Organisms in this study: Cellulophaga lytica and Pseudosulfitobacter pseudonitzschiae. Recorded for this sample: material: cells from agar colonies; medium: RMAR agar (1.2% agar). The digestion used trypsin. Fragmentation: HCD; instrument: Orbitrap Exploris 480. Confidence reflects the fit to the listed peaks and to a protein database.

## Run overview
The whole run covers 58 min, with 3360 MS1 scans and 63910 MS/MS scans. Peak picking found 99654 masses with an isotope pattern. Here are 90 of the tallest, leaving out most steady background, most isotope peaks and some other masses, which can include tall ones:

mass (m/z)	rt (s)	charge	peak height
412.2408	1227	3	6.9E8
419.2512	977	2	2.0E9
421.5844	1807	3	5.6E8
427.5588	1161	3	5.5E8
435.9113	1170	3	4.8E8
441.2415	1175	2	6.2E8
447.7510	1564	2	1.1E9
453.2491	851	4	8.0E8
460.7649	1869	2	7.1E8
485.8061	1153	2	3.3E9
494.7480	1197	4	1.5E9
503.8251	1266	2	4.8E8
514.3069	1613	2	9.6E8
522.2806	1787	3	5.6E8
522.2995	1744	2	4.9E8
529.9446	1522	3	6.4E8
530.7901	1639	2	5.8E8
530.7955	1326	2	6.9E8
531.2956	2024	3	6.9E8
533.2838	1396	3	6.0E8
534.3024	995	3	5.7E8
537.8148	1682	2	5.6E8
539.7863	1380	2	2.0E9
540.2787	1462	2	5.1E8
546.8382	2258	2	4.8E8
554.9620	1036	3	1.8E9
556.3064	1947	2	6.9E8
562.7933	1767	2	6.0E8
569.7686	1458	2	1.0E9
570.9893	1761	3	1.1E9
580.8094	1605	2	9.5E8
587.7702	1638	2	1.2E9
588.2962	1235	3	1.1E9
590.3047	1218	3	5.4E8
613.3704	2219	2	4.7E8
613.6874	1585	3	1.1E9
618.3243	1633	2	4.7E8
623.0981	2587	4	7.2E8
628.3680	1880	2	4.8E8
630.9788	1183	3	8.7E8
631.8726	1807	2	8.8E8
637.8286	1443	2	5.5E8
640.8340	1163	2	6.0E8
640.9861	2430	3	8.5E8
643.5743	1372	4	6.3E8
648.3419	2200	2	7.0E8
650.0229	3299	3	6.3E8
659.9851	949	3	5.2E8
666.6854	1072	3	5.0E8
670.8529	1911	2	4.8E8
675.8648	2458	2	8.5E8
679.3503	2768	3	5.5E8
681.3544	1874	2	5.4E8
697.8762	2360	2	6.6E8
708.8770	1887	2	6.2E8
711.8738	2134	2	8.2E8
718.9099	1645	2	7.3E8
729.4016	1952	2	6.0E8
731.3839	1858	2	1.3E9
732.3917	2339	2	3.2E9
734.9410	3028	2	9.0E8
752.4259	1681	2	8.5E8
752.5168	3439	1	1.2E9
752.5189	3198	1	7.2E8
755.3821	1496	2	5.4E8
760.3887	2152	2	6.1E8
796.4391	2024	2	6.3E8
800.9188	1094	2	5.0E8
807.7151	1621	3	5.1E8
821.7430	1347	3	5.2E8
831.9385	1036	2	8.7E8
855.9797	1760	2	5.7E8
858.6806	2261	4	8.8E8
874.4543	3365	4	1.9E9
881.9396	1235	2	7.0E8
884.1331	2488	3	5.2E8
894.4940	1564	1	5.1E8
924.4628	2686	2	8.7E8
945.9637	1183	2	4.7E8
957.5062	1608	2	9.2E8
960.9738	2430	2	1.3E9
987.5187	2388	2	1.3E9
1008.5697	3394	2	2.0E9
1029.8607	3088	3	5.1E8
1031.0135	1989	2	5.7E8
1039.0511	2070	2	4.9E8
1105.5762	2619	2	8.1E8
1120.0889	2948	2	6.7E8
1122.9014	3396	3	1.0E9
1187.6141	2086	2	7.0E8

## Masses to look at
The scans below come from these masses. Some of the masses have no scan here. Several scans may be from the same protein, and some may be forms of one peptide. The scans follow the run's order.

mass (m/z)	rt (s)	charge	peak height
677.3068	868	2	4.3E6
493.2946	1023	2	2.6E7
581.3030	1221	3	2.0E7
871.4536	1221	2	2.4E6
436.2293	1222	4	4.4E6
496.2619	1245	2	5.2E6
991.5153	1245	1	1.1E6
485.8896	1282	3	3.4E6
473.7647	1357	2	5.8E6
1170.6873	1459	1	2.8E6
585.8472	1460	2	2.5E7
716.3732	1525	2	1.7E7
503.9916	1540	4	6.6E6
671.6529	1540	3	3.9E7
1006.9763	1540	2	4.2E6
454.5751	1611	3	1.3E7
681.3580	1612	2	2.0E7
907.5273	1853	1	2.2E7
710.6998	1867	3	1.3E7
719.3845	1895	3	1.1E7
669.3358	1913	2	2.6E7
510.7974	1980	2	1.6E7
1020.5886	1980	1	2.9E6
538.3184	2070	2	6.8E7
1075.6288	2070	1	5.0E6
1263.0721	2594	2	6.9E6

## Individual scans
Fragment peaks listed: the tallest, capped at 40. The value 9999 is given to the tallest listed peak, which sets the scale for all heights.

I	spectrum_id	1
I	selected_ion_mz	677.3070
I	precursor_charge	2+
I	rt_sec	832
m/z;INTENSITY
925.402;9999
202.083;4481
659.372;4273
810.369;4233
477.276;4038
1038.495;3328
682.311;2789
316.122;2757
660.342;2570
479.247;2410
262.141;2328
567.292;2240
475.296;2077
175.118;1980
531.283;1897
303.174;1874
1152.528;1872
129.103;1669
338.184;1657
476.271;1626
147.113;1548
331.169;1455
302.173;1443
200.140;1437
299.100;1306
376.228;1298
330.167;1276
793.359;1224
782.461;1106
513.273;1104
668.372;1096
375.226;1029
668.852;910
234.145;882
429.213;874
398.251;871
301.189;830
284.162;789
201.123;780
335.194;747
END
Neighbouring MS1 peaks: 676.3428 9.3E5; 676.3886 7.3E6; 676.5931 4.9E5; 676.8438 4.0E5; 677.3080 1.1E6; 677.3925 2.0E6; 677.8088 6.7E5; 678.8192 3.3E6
Rank 1: SNNLDQDTQYR
P(correct): 99%
Close rivals: none in contention
Source protein: Transaldolase (Celly_2666, F0R9Y8)
Peak identities:
175.118	y1
202.083	b2
299.100	b3-NH3
316.122	b3
338.184	y2
429.213	b4
567.292	y4
682.311	y5
793.359	y6-NH3
810.369	y6
925.402	y7
1038.495	y8
1152.528	y9

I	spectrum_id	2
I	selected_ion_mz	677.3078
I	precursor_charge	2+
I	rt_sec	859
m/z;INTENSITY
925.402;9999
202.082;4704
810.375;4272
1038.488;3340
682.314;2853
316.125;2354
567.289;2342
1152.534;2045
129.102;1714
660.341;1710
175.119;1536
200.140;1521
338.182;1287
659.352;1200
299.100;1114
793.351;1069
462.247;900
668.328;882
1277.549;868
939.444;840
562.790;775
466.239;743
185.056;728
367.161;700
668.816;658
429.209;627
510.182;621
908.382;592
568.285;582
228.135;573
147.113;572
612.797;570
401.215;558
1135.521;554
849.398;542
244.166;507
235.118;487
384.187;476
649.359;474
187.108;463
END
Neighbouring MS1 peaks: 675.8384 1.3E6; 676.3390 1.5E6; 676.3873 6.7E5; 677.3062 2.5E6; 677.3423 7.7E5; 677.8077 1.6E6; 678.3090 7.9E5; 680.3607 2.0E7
The same precursor as scan 1 and at about the same time. Shared peaks include scan 1's y1, y2, y4, y5, y6, y7, y8 and y9.
Rank 1: SNNLDQDTQYR
P(correct): 99%
Close rivals: none in contention
Source protein: Transaldolase (Celly_2666, F0R9Y8)
Peak identities:
175.119	y1
185.056	b2-NH3
200.140	internal NL-CO
202.082	b2
228.135	internal NL
299.100	b3-NH3
316.125	b3
338.182	y2
401.215	a4
429.209	b4
466.239	y3
567.289	y4
682.314	y5
793.351	y6-NH3
810.375	y6
908.382	y7-NH3
925.402	y7
1038.488	y8
1152.534	y9

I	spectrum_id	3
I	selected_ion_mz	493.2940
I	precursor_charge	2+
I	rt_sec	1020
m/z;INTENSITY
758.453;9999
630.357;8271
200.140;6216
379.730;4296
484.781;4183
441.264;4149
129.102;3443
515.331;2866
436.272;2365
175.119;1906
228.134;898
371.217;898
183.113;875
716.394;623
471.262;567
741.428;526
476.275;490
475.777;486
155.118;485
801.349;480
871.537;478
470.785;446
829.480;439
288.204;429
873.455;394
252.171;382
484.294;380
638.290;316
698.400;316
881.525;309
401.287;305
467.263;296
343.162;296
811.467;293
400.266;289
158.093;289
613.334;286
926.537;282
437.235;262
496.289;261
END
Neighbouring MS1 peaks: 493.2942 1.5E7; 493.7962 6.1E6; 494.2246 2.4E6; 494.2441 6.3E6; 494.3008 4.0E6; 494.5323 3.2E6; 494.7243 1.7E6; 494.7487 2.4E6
Rank 1: NLKDNLIR
P(correct): 99%
Close rivals: none in contention
Source protein: Transaldolase (Celly_2666, F0R9Y8)
Peak identities:
158.093	y1-NH3
175.119	y1
200.140	a2
228.134	b2
288.204	y2
343.162	internal DNL
371.217	y6-NH3²⁺
379.730	y6²⁺
401.287	y3
436.272	y7²⁺
484.781	precursor-NH3²⁺
515.331	y4
613.334	y5-NH3
630.357	y5
741.428	y6-NH3
758.453	y6
811.467	b7
871.537	y7

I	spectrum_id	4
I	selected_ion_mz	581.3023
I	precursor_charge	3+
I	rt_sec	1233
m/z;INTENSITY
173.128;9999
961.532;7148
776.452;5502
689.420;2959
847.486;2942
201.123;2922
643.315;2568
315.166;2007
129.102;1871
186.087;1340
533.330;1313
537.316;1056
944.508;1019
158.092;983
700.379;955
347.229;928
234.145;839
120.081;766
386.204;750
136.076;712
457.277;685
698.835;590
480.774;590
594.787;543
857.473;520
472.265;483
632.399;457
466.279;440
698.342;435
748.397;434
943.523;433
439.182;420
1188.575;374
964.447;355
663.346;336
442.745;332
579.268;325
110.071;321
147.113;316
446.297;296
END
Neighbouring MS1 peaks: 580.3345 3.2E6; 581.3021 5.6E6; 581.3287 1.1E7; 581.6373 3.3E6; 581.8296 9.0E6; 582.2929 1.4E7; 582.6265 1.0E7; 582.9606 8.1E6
Rank 1: SLKQPPEDFYAYRK
P(correct): 99%
Close rivals: none in contention
Source protein: Transaldolase (Celly_2666, F0R9Y8)
Peak identities:
120.081	imm. F
129.102	y1-H2O
136.076	imm. Y
147.113	y1
173.128	a2
201.123	b2
439.182	internal PPED
457.277	b4
466.279	y3
537.316	y4
594.787	y9²⁺
643.315	y10²⁺
698.342	y11-H2O²⁺
698.835	y11-NH3²⁺
700.379	y5
1188.575	y9
Looks chimeric with: SINASGVSVISK/2 at m/z 581.33, with y2 234.145, b3 315.166, y3 347.229, b4 386.204, y4 446.297, y5 533.330, y6 632.399, y7 689.420, y8 776.452, y9 847.486, y10 961.532

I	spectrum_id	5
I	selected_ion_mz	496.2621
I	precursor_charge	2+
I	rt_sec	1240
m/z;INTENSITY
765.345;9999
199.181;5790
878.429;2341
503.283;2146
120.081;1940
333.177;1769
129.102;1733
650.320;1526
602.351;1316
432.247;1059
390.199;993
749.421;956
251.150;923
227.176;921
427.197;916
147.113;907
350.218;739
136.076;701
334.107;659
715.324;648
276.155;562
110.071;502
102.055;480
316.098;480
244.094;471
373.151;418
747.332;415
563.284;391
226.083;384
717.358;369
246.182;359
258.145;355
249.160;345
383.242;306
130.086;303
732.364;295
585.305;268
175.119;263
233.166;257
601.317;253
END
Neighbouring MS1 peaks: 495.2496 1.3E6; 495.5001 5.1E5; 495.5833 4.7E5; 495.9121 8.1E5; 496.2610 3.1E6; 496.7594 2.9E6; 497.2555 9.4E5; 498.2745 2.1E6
Rank 1: LIDSMVGEK
P(correct): 99%
Close rivals: none in contention
Source protein: Transaldolase (Celly_2666, F0R9Y8)
Peak identities:
102.055	imm. E
129.102	y1-H2O
130.086	y1-NH3
147.113	y1
199.181	a2
227.176	b2
258.145	y2-H2O
276.155	y2
316.098	internal DSM-H2O
333.177	y3
334.107	internal DSM
432.247	y4
563.284	y5
650.320	y6
747.332	y7-H2O
765.345	y7
878.429	y8

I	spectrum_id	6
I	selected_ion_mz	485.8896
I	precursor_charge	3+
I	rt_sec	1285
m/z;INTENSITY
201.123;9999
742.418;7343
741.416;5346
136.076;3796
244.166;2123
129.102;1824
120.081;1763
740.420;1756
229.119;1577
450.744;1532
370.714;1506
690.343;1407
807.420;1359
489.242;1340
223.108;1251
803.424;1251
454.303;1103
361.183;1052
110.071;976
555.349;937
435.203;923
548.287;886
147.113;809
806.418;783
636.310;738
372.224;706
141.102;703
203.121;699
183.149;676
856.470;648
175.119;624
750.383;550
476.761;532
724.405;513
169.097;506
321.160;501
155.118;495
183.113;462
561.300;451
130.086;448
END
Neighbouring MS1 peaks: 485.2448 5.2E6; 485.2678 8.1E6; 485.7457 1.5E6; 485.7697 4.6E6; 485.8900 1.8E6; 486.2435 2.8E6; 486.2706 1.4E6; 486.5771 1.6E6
Rank 1: QHFGGMSYINC[+71.0371]K
P(correct): 90%
Close rivals: none in contention
Source protein: Transaldolase (Celly_2666, F0R9Y8)
Peak identities:
110.071	imm. H
120.081	imm. F
129.102	y1-H2O
130.086	y1-NH3
136.076	imm. Y
147.113	y1
321.160	y2
435.203	y3
548.287	y4

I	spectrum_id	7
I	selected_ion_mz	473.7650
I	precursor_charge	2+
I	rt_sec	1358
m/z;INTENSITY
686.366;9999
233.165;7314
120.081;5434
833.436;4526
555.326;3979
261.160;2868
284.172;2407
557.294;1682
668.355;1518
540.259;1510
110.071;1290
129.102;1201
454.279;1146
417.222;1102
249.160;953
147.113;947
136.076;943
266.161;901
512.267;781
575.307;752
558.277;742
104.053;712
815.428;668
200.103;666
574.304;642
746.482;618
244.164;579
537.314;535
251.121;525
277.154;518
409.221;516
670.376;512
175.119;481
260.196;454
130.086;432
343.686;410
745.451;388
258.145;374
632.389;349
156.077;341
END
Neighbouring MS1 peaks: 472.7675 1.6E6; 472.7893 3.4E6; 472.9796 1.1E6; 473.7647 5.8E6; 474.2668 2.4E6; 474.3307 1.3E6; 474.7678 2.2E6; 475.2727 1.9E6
Rank 1: LFMTGLHK
P(correct): 99%
Close rivals: none in contention
Source protein: Transaldolase (Celly_2666, F0R9Y8)
Peak identities:
104.053	imm. M
110.071	imm. H
120.081	imm. F
129.102	y1-H2O
130.086	y1-NH3
147.113	y1
233.165	a2
261.160	b2
266.161	y2-H2O
284.172	y2
343.686	y6²⁺
409.221	internal TGLH
417.222	y7²⁺
454.279	y4
537.314	y5-H2O
555.326	y5
668.355	y6-H2O
686.366	y6
815.428	y7-H2O
833.436	y7

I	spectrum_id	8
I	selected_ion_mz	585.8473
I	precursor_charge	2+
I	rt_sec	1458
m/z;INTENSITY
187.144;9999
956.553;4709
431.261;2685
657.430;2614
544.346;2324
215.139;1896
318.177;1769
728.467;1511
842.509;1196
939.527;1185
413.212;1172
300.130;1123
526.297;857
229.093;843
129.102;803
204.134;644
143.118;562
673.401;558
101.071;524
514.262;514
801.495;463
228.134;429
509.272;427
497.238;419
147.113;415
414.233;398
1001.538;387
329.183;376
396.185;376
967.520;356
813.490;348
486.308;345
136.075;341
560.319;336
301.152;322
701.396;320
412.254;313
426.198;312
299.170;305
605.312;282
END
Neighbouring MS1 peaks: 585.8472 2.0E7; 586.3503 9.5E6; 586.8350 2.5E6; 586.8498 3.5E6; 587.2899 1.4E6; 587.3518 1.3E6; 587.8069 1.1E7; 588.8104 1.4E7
Rank 1: TINNALIINGK
P(correct): 99%
Close rivals: none in contention
Source protein: Transaldolase (Celly_2666, F0R9Y8)
Peak identities:
129.102	y1-H2O
147.113	y1
187.144	a2
204.134	y2
215.139	b2
228.134	internal IN
229.093	internal NN
299.170	internal NAL
300.130	internal NNA
301.152	y3-NH3
318.177	y3
329.183	b3
412.254	internal NALI
413.212	internal INNA
414.233	y4-NH3
426.198	b4-NH3
431.261	y4
497.238	b5-NH3
514.262	b5
544.346	y5
657.430	y6
728.467	y7
842.509	y8
939.527	y9-NH3
956.553	y9

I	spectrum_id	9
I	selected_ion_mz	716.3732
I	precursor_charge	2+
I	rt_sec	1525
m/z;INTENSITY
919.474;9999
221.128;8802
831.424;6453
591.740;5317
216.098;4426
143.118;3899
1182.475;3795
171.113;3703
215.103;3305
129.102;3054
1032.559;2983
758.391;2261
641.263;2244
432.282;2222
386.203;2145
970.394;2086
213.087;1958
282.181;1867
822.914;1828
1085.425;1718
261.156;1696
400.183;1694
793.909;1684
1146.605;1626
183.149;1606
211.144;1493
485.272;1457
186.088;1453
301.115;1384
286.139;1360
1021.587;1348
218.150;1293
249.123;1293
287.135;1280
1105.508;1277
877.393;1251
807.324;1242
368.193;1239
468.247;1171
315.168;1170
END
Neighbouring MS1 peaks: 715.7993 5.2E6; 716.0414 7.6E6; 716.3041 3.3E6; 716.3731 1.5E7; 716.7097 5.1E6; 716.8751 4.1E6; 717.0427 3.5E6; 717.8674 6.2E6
Rank 1: VDANLSDDAVTIAK
P(correct): 90%
Close rivals: none in contention
Source protein: Transaldolase (Celly_2666, F0R9Y8)
Peak identities:
129.102	y1-H2O
215.103	b2
218.150	y2
286.139	b3
301.115	internal DAN
315.168	internal NLS
386.203	internal ANLS
400.183	b4
432.282	y4
919.474	y9
1032.559	y10
1146.605	y11

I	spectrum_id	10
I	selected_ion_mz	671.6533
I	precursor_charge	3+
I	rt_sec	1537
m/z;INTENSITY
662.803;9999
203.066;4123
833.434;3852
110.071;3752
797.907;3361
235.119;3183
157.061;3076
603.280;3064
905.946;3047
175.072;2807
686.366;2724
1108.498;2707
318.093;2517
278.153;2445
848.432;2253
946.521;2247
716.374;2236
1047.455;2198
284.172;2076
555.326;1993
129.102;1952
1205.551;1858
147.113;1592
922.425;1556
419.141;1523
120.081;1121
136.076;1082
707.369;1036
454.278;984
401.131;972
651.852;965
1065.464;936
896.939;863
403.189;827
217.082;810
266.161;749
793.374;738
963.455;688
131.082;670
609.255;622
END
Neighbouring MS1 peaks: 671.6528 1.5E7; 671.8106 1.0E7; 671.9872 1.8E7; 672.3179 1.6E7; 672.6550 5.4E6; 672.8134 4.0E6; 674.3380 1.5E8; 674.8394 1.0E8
Compared with scan 7, this peptide measures about 1066.42 Da heavier. Recurring here: that scan's y1, y2, y4, y5, y6 and y7.
Rank 1: SDDTYENNKLFMTGLHK
P(correct): 99%
Close rivals: none in contention
Source protein: Transaldolase (Celly_2666, F0R9Y8)
Peak identities:
110.071	imm. H
120.081	imm. F
129.102	y1-H2O
136.076	imm. Y
147.113	y1
175.072	a2
203.066	b2
217.082	internal DT
266.161	y2-H2O
284.172	y2
318.093	b3
401.131	b4-H2O
419.141	b4
454.278	y4
555.326	y5
651.852	y11²⁺
686.366	y6
707.369	y12-H2O²⁺
716.374	y12²⁺
797.907	y13²⁺
833.434	y7
848.432	y14²⁺
896.939	y15-H2O²⁺
905.946	y15²⁺
946.521	y8
963.455	y16²⁺
Looks chimeric with: HPWEALSEDMK/2 at m/z 671.81, with b2 235.119, y2 278.153, y5 609.255, y7 793.374, y8 922.425, b9 1065.464, y9 1108.498, y10 1205.551

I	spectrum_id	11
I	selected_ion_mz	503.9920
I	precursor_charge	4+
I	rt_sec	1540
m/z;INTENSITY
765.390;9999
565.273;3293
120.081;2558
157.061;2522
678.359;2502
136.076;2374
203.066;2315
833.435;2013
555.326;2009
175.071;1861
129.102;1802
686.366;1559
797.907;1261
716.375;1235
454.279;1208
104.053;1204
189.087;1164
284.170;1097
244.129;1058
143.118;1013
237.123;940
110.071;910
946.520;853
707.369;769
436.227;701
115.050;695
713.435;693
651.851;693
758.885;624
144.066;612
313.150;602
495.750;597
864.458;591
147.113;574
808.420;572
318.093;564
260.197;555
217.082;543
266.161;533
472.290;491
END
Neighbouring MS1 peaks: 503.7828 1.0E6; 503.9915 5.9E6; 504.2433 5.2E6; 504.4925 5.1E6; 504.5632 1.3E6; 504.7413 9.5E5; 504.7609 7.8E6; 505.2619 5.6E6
Same neutral mass as scan 10, in a different charge state and at about the same time. The peaks in common include scan 10's y4, y5, y6, y7, y8, y11²⁺, y12²⁺ and y13²⁺.
Rank 1: SDDTYENNKLFMTGLHK
P(correct): 99%
Close rivals: none in contention
Source protein: Transaldolase (Celly_2666, F0R9Y8)
Peak identities:
104.053	imm. M
110.071	imm. H
120.081	imm. F
129.102	y1-H2O
136.076	imm. Y
147.113	y1
175.071	a2
189.087	internal DT-CO
203.066	b2
217.082	internal DT
266.161	y2-H2O
284.170	y2
318.093	b3
454.279	y4
555.326	y5
651.851	y11²⁺
686.366	y6
707.369	y12-H2O²⁺
716.375	y12²⁺
797.907	y13²⁺
833.435	y7
946.520	y8

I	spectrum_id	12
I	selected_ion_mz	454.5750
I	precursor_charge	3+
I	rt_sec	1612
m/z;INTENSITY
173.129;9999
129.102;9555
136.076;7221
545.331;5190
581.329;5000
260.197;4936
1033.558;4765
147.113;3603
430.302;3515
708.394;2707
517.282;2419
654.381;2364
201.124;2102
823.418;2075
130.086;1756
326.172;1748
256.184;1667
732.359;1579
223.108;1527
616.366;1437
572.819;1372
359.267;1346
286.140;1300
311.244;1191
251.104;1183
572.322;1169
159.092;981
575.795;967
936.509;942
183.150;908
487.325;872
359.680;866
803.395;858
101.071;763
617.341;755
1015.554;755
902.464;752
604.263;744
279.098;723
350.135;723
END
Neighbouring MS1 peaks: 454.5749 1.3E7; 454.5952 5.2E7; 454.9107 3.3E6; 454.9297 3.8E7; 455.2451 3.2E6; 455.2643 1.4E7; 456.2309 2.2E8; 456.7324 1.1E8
Rank 1: TDKQSWENIIK
P(correct): 90%
Close rivals: none in contention
Source protein: Transaldolase (Celly_2666, F0R9Y8)
Peak identities:
101.071	imm. Q
129.102	y1-H2O
130.086	y1-NH3
147.113	y1
159.092	imm. W
260.197	y2
487.325	y4
616.366	y5

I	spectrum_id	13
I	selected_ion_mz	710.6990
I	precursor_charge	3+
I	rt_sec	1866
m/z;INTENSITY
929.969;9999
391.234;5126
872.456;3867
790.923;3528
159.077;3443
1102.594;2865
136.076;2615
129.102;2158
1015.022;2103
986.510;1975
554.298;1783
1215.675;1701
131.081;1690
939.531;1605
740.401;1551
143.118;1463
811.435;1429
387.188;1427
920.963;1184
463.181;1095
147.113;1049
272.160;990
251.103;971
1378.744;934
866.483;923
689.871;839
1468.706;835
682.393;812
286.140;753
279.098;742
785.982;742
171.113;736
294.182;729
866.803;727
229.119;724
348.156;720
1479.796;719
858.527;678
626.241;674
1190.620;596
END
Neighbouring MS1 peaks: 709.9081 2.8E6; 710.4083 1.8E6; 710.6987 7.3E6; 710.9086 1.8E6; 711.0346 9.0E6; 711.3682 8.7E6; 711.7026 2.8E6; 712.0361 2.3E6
Rank 1: TGIDYTTYLYKEKYPFK
P(correct): 99%
Close rivals: none in contention
Source protein: Transaldolase (Celly_2666, F0R9Y8)
Peak identities:
129.102	y1-H2O
131.081	a2
136.076	imm. Y
143.118	internal GI-CO
147.113	y1
159.077	b2
171.113	internal GI
229.119	internal ID
251.103	internal DY-CO
272.160	b3
279.098	internal DY
286.140	internal GID
294.182	y2
387.188	b4
391.234	y3
554.298	y4
682.393	y5
689.871	y10²⁺
740.401	y11²⁺
790.923	y12²⁺
811.435	y6
872.456	y13²⁺
920.963	y14-H2O²⁺
929.969	y14²⁺
939.531	y7
986.510	y15²⁺
1015.022	y16²⁺
1102.594	y8
1215.675	y9
1378.744	y10
1479.796	y11

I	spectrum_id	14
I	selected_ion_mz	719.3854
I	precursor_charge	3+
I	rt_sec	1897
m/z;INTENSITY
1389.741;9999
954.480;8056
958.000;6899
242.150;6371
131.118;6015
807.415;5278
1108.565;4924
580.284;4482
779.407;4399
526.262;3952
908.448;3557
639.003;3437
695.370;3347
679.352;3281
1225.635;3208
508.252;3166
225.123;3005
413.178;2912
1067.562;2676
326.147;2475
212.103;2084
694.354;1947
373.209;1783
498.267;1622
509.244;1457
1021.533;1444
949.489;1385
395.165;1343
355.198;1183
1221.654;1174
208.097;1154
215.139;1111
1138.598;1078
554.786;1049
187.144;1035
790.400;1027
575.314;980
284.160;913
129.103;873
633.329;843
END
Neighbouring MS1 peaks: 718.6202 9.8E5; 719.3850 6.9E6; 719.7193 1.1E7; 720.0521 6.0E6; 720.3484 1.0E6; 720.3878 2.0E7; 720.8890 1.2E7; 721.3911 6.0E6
Rank 1: LQPNNSLPAISLEGFNGKEK
P(correct): 90%
Close rivals: none in contention
Source protein: Transaldolase (Celly_2666, F0R9Y8)
Peak identities:
129.103	y1-H2O
212.103	internal PN
225.123	b2-NH3
242.150	b2
326.147	internal PNN
413.178	internal PNNS
526.262	internal PNNSL
554.786	y10²⁺
575.314	y5
639.003	y18³⁺
695.370	y13²⁺
779.407	y7
908.448	y8
949.489	y18-NH3²⁺
958.000	y18²⁺
1021.533	y9
1108.565	y10
1221.654	y11
1389.741	y13

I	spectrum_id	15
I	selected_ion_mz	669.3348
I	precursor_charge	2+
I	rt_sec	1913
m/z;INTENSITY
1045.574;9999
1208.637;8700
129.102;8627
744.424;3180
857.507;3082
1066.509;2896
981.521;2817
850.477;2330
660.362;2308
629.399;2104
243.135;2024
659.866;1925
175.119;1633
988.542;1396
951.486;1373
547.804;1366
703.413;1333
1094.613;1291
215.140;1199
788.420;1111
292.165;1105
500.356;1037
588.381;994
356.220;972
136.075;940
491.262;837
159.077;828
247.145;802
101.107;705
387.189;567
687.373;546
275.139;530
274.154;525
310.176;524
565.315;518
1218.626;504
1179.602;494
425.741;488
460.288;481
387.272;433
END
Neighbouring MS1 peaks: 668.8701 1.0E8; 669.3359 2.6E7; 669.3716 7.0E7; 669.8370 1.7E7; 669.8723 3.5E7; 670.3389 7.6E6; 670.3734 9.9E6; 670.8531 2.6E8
Against scan 13, the neutral mass is about 792.42 Da lighter. Shared peaks include that scan's b2 and b4. Moved by the same mass: that scan's y8 to 310.176 (y2 here), y11 to 687.373 (y5 here).
Rank 1: TGIDYTTYLYK
P(correct): 90%
Close rivals: none in contention
Source protein: Transaldolase (Celly_2666, F0R9Y8)
Peak identities:
101.107	imm. K
129.102	y1-H2O
136.075	imm. Y
159.077	b2
292.165	y2-H2O
310.176	y2
387.189	b4
687.373	y5
788.420	y6
951.486	y7
1066.509	y8
1179.602	y9

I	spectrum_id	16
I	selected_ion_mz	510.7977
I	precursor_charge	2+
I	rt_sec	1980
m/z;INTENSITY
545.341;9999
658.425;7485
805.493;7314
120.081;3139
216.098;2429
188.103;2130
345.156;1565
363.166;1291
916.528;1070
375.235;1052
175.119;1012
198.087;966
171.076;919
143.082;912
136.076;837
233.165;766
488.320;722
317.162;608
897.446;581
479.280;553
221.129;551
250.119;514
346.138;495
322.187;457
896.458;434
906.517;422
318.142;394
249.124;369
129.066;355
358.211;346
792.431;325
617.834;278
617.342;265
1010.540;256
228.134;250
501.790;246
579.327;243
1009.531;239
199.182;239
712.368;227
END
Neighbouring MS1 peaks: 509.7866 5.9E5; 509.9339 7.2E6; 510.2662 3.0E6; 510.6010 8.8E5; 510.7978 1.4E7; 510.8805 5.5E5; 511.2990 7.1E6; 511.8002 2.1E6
Rank 1: NTFIGISLR
P(correct): 99%
Close rivals: none in contention
Source protein: Transaldolase (Celly_2666, F0R9Y8)
Peak identities:
120.081	imm. F
175.119	y1
188.103	a2
198.087	b2-H2O
216.098	b2
221.129	internal TF-CO
249.124	internal TF
345.156	b3-H2O
346.138	b3-NH3
358.211	y3-NH3
363.166	b3
375.235	y3
488.320	y4
501.790	precursor-H2O²⁺
545.341	y5
658.425	y6
805.493	y7

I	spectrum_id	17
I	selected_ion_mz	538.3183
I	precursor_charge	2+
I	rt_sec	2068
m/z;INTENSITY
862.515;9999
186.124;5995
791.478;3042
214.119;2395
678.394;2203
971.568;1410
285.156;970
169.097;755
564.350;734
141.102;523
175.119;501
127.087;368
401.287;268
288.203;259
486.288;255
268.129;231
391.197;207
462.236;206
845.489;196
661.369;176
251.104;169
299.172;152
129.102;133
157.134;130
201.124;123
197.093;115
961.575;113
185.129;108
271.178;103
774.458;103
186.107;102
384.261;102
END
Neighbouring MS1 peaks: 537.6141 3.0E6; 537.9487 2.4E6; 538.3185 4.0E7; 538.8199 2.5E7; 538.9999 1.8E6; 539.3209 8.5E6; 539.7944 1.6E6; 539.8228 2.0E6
Rank 1: NVALNYLLR
P(correct): 99%
Close rivals: none in contention
Source protein: Transaldolase (Celly_2666, F0R9Y8)
Peak identities:
157.134	internal AL-CO
175.119	y1
185.129	internal AL
186.124	a2
197.093	b2-NH3
214.119	b2
268.129	b3-NH3
271.178	y2-NH3
285.156	b3
288.203	y2
299.172	internal ALN
384.261	y3-NH3
391.197	internal LNY
401.287	y3
462.236	internal ALNY
564.350	y4
661.369	y5-NH3
678.394	y5
774.458	y6-NH3
791.478	y6
845.489	y7-NH3
862.515	y7
961.575	y8

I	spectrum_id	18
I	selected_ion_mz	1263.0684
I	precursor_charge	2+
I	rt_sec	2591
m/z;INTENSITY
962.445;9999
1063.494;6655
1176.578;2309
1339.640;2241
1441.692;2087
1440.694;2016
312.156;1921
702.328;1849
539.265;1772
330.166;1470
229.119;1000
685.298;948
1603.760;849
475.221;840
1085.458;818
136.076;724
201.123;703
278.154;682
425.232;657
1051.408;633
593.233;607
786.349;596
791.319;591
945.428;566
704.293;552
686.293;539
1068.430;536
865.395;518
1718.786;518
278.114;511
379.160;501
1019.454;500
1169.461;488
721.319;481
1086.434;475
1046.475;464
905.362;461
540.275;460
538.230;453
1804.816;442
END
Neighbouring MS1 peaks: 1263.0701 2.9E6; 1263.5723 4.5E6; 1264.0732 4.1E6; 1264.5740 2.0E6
Rank 1: DLTYNNSNYTYITPYYNFMK
P(correct): 99%
Close rivals: none in contention
Source protein: Transaldolase (Celly_2666, F0R9Y8)
Peak identities:
136.076	imm. Y
201.123	a2
229.119	b2
278.114	internal YN
278.154	y2
312.156	b3-H2O
330.166	b3
379.160	internal TYN
475.221	b4-H2O
538.230	internal PYYN
539.265	y4
685.298	y5-NH3
702.328	y5
704.293	b6-NH3
721.319	b6
791.319	b7-NH3
865.395	y6
905.362	b8-NH3
945.428	y7-NH3
962.445	y7
1046.475	y8-NH3
1063.494	y8
1068.430	b9-NH3
1085.458	b9
1176.578	y9
1339.640	y10
1440.694	y11
1441.692	y11 13C
1603.760	y12
1804.816	y14

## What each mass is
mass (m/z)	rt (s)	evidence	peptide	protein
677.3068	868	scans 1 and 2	SNNLDQDTQYR	Transaldolase (F0R9Y8)
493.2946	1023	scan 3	NLKDNLIR	Transaldolase (F0R9Y8)
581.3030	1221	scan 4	SLKQPPEDFYAYRK	Transaldolase (F0R9Y8)
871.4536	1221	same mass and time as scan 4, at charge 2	SLKQPPEDFYAYRK	Transaldolase (F0R9Y8)
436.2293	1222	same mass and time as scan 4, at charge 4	SLKQPPEDFYAYRK	Transaldolase (F0R9Y8)
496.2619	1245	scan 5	LIDSMVGEK	Transaldolase (F0R9Y8)
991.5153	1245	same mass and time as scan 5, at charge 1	LIDSMVGEK	Transaldolase (F0R9Y8)
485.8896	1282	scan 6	QHFGGMSYINC[+71.0371]K	Transaldolase (F0R9Y8)
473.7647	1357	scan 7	LFMTGLHK	Transaldolase (F0R9Y8)
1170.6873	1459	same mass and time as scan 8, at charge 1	TINNALIINGK	Transaldolase (F0R9Y8)
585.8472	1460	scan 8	TINNALIINGK	Transaldolase (F0R9Y8)
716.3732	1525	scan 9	VDANLSDDAVTIAK	Transaldolase (F0R9Y8)
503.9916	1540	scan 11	SDDTYENNKLFMTGLHK	Transaldolase (F0R9Y8)
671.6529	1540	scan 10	SDDTYENNKLFMTGLHK	Transaldolase (F0R9Y8)
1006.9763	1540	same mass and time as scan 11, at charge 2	SDDTYENNKLFMTGLHK	Transaldolase (F0R9Y8)
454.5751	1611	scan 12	TDKQSWENIIK	Transaldolase (F0R9Y8)
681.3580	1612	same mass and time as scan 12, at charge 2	TDKQSWENIIK	Transaldolase (F0R9Y8)
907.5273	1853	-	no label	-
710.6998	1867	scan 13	TGIDYTTYLYKEKYPFK	Transaldolase (F0R9Y8)
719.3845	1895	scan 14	LQPNNSLPAISLEGFNGKEK	Transaldolase (F0R9Y8)
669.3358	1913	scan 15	TGIDYTTYLYK	Transaldolase (F0R9Y8)
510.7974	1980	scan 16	NTFIGISLR	Transaldolase (F0R9Y8)
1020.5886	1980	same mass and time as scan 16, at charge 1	NTFIGISLR	Transaldolase (F0R9Y8)
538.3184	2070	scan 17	NVALNYLLR	Transaldolase (F0R9Y8)
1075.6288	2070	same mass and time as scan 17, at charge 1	NVALNYLLR	Transaldolase (F0R9Y8)
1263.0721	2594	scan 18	DLTYNNSNYTYITPYYNFMK	Transaldolase (F0R9Y8)

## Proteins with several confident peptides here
- Scans 1, 2, 3, 4, 5, 6, 7, 8, 9, 10, 11, 12, 13, 14, 15, 16, 17 and 18: 16 peptides of Transaldolase (Celly_2666, F0R9Y8). These scans cover residues 163-193, 202-247, 270-312, 333-352, 395-425 and 431-441 of its 464 residues.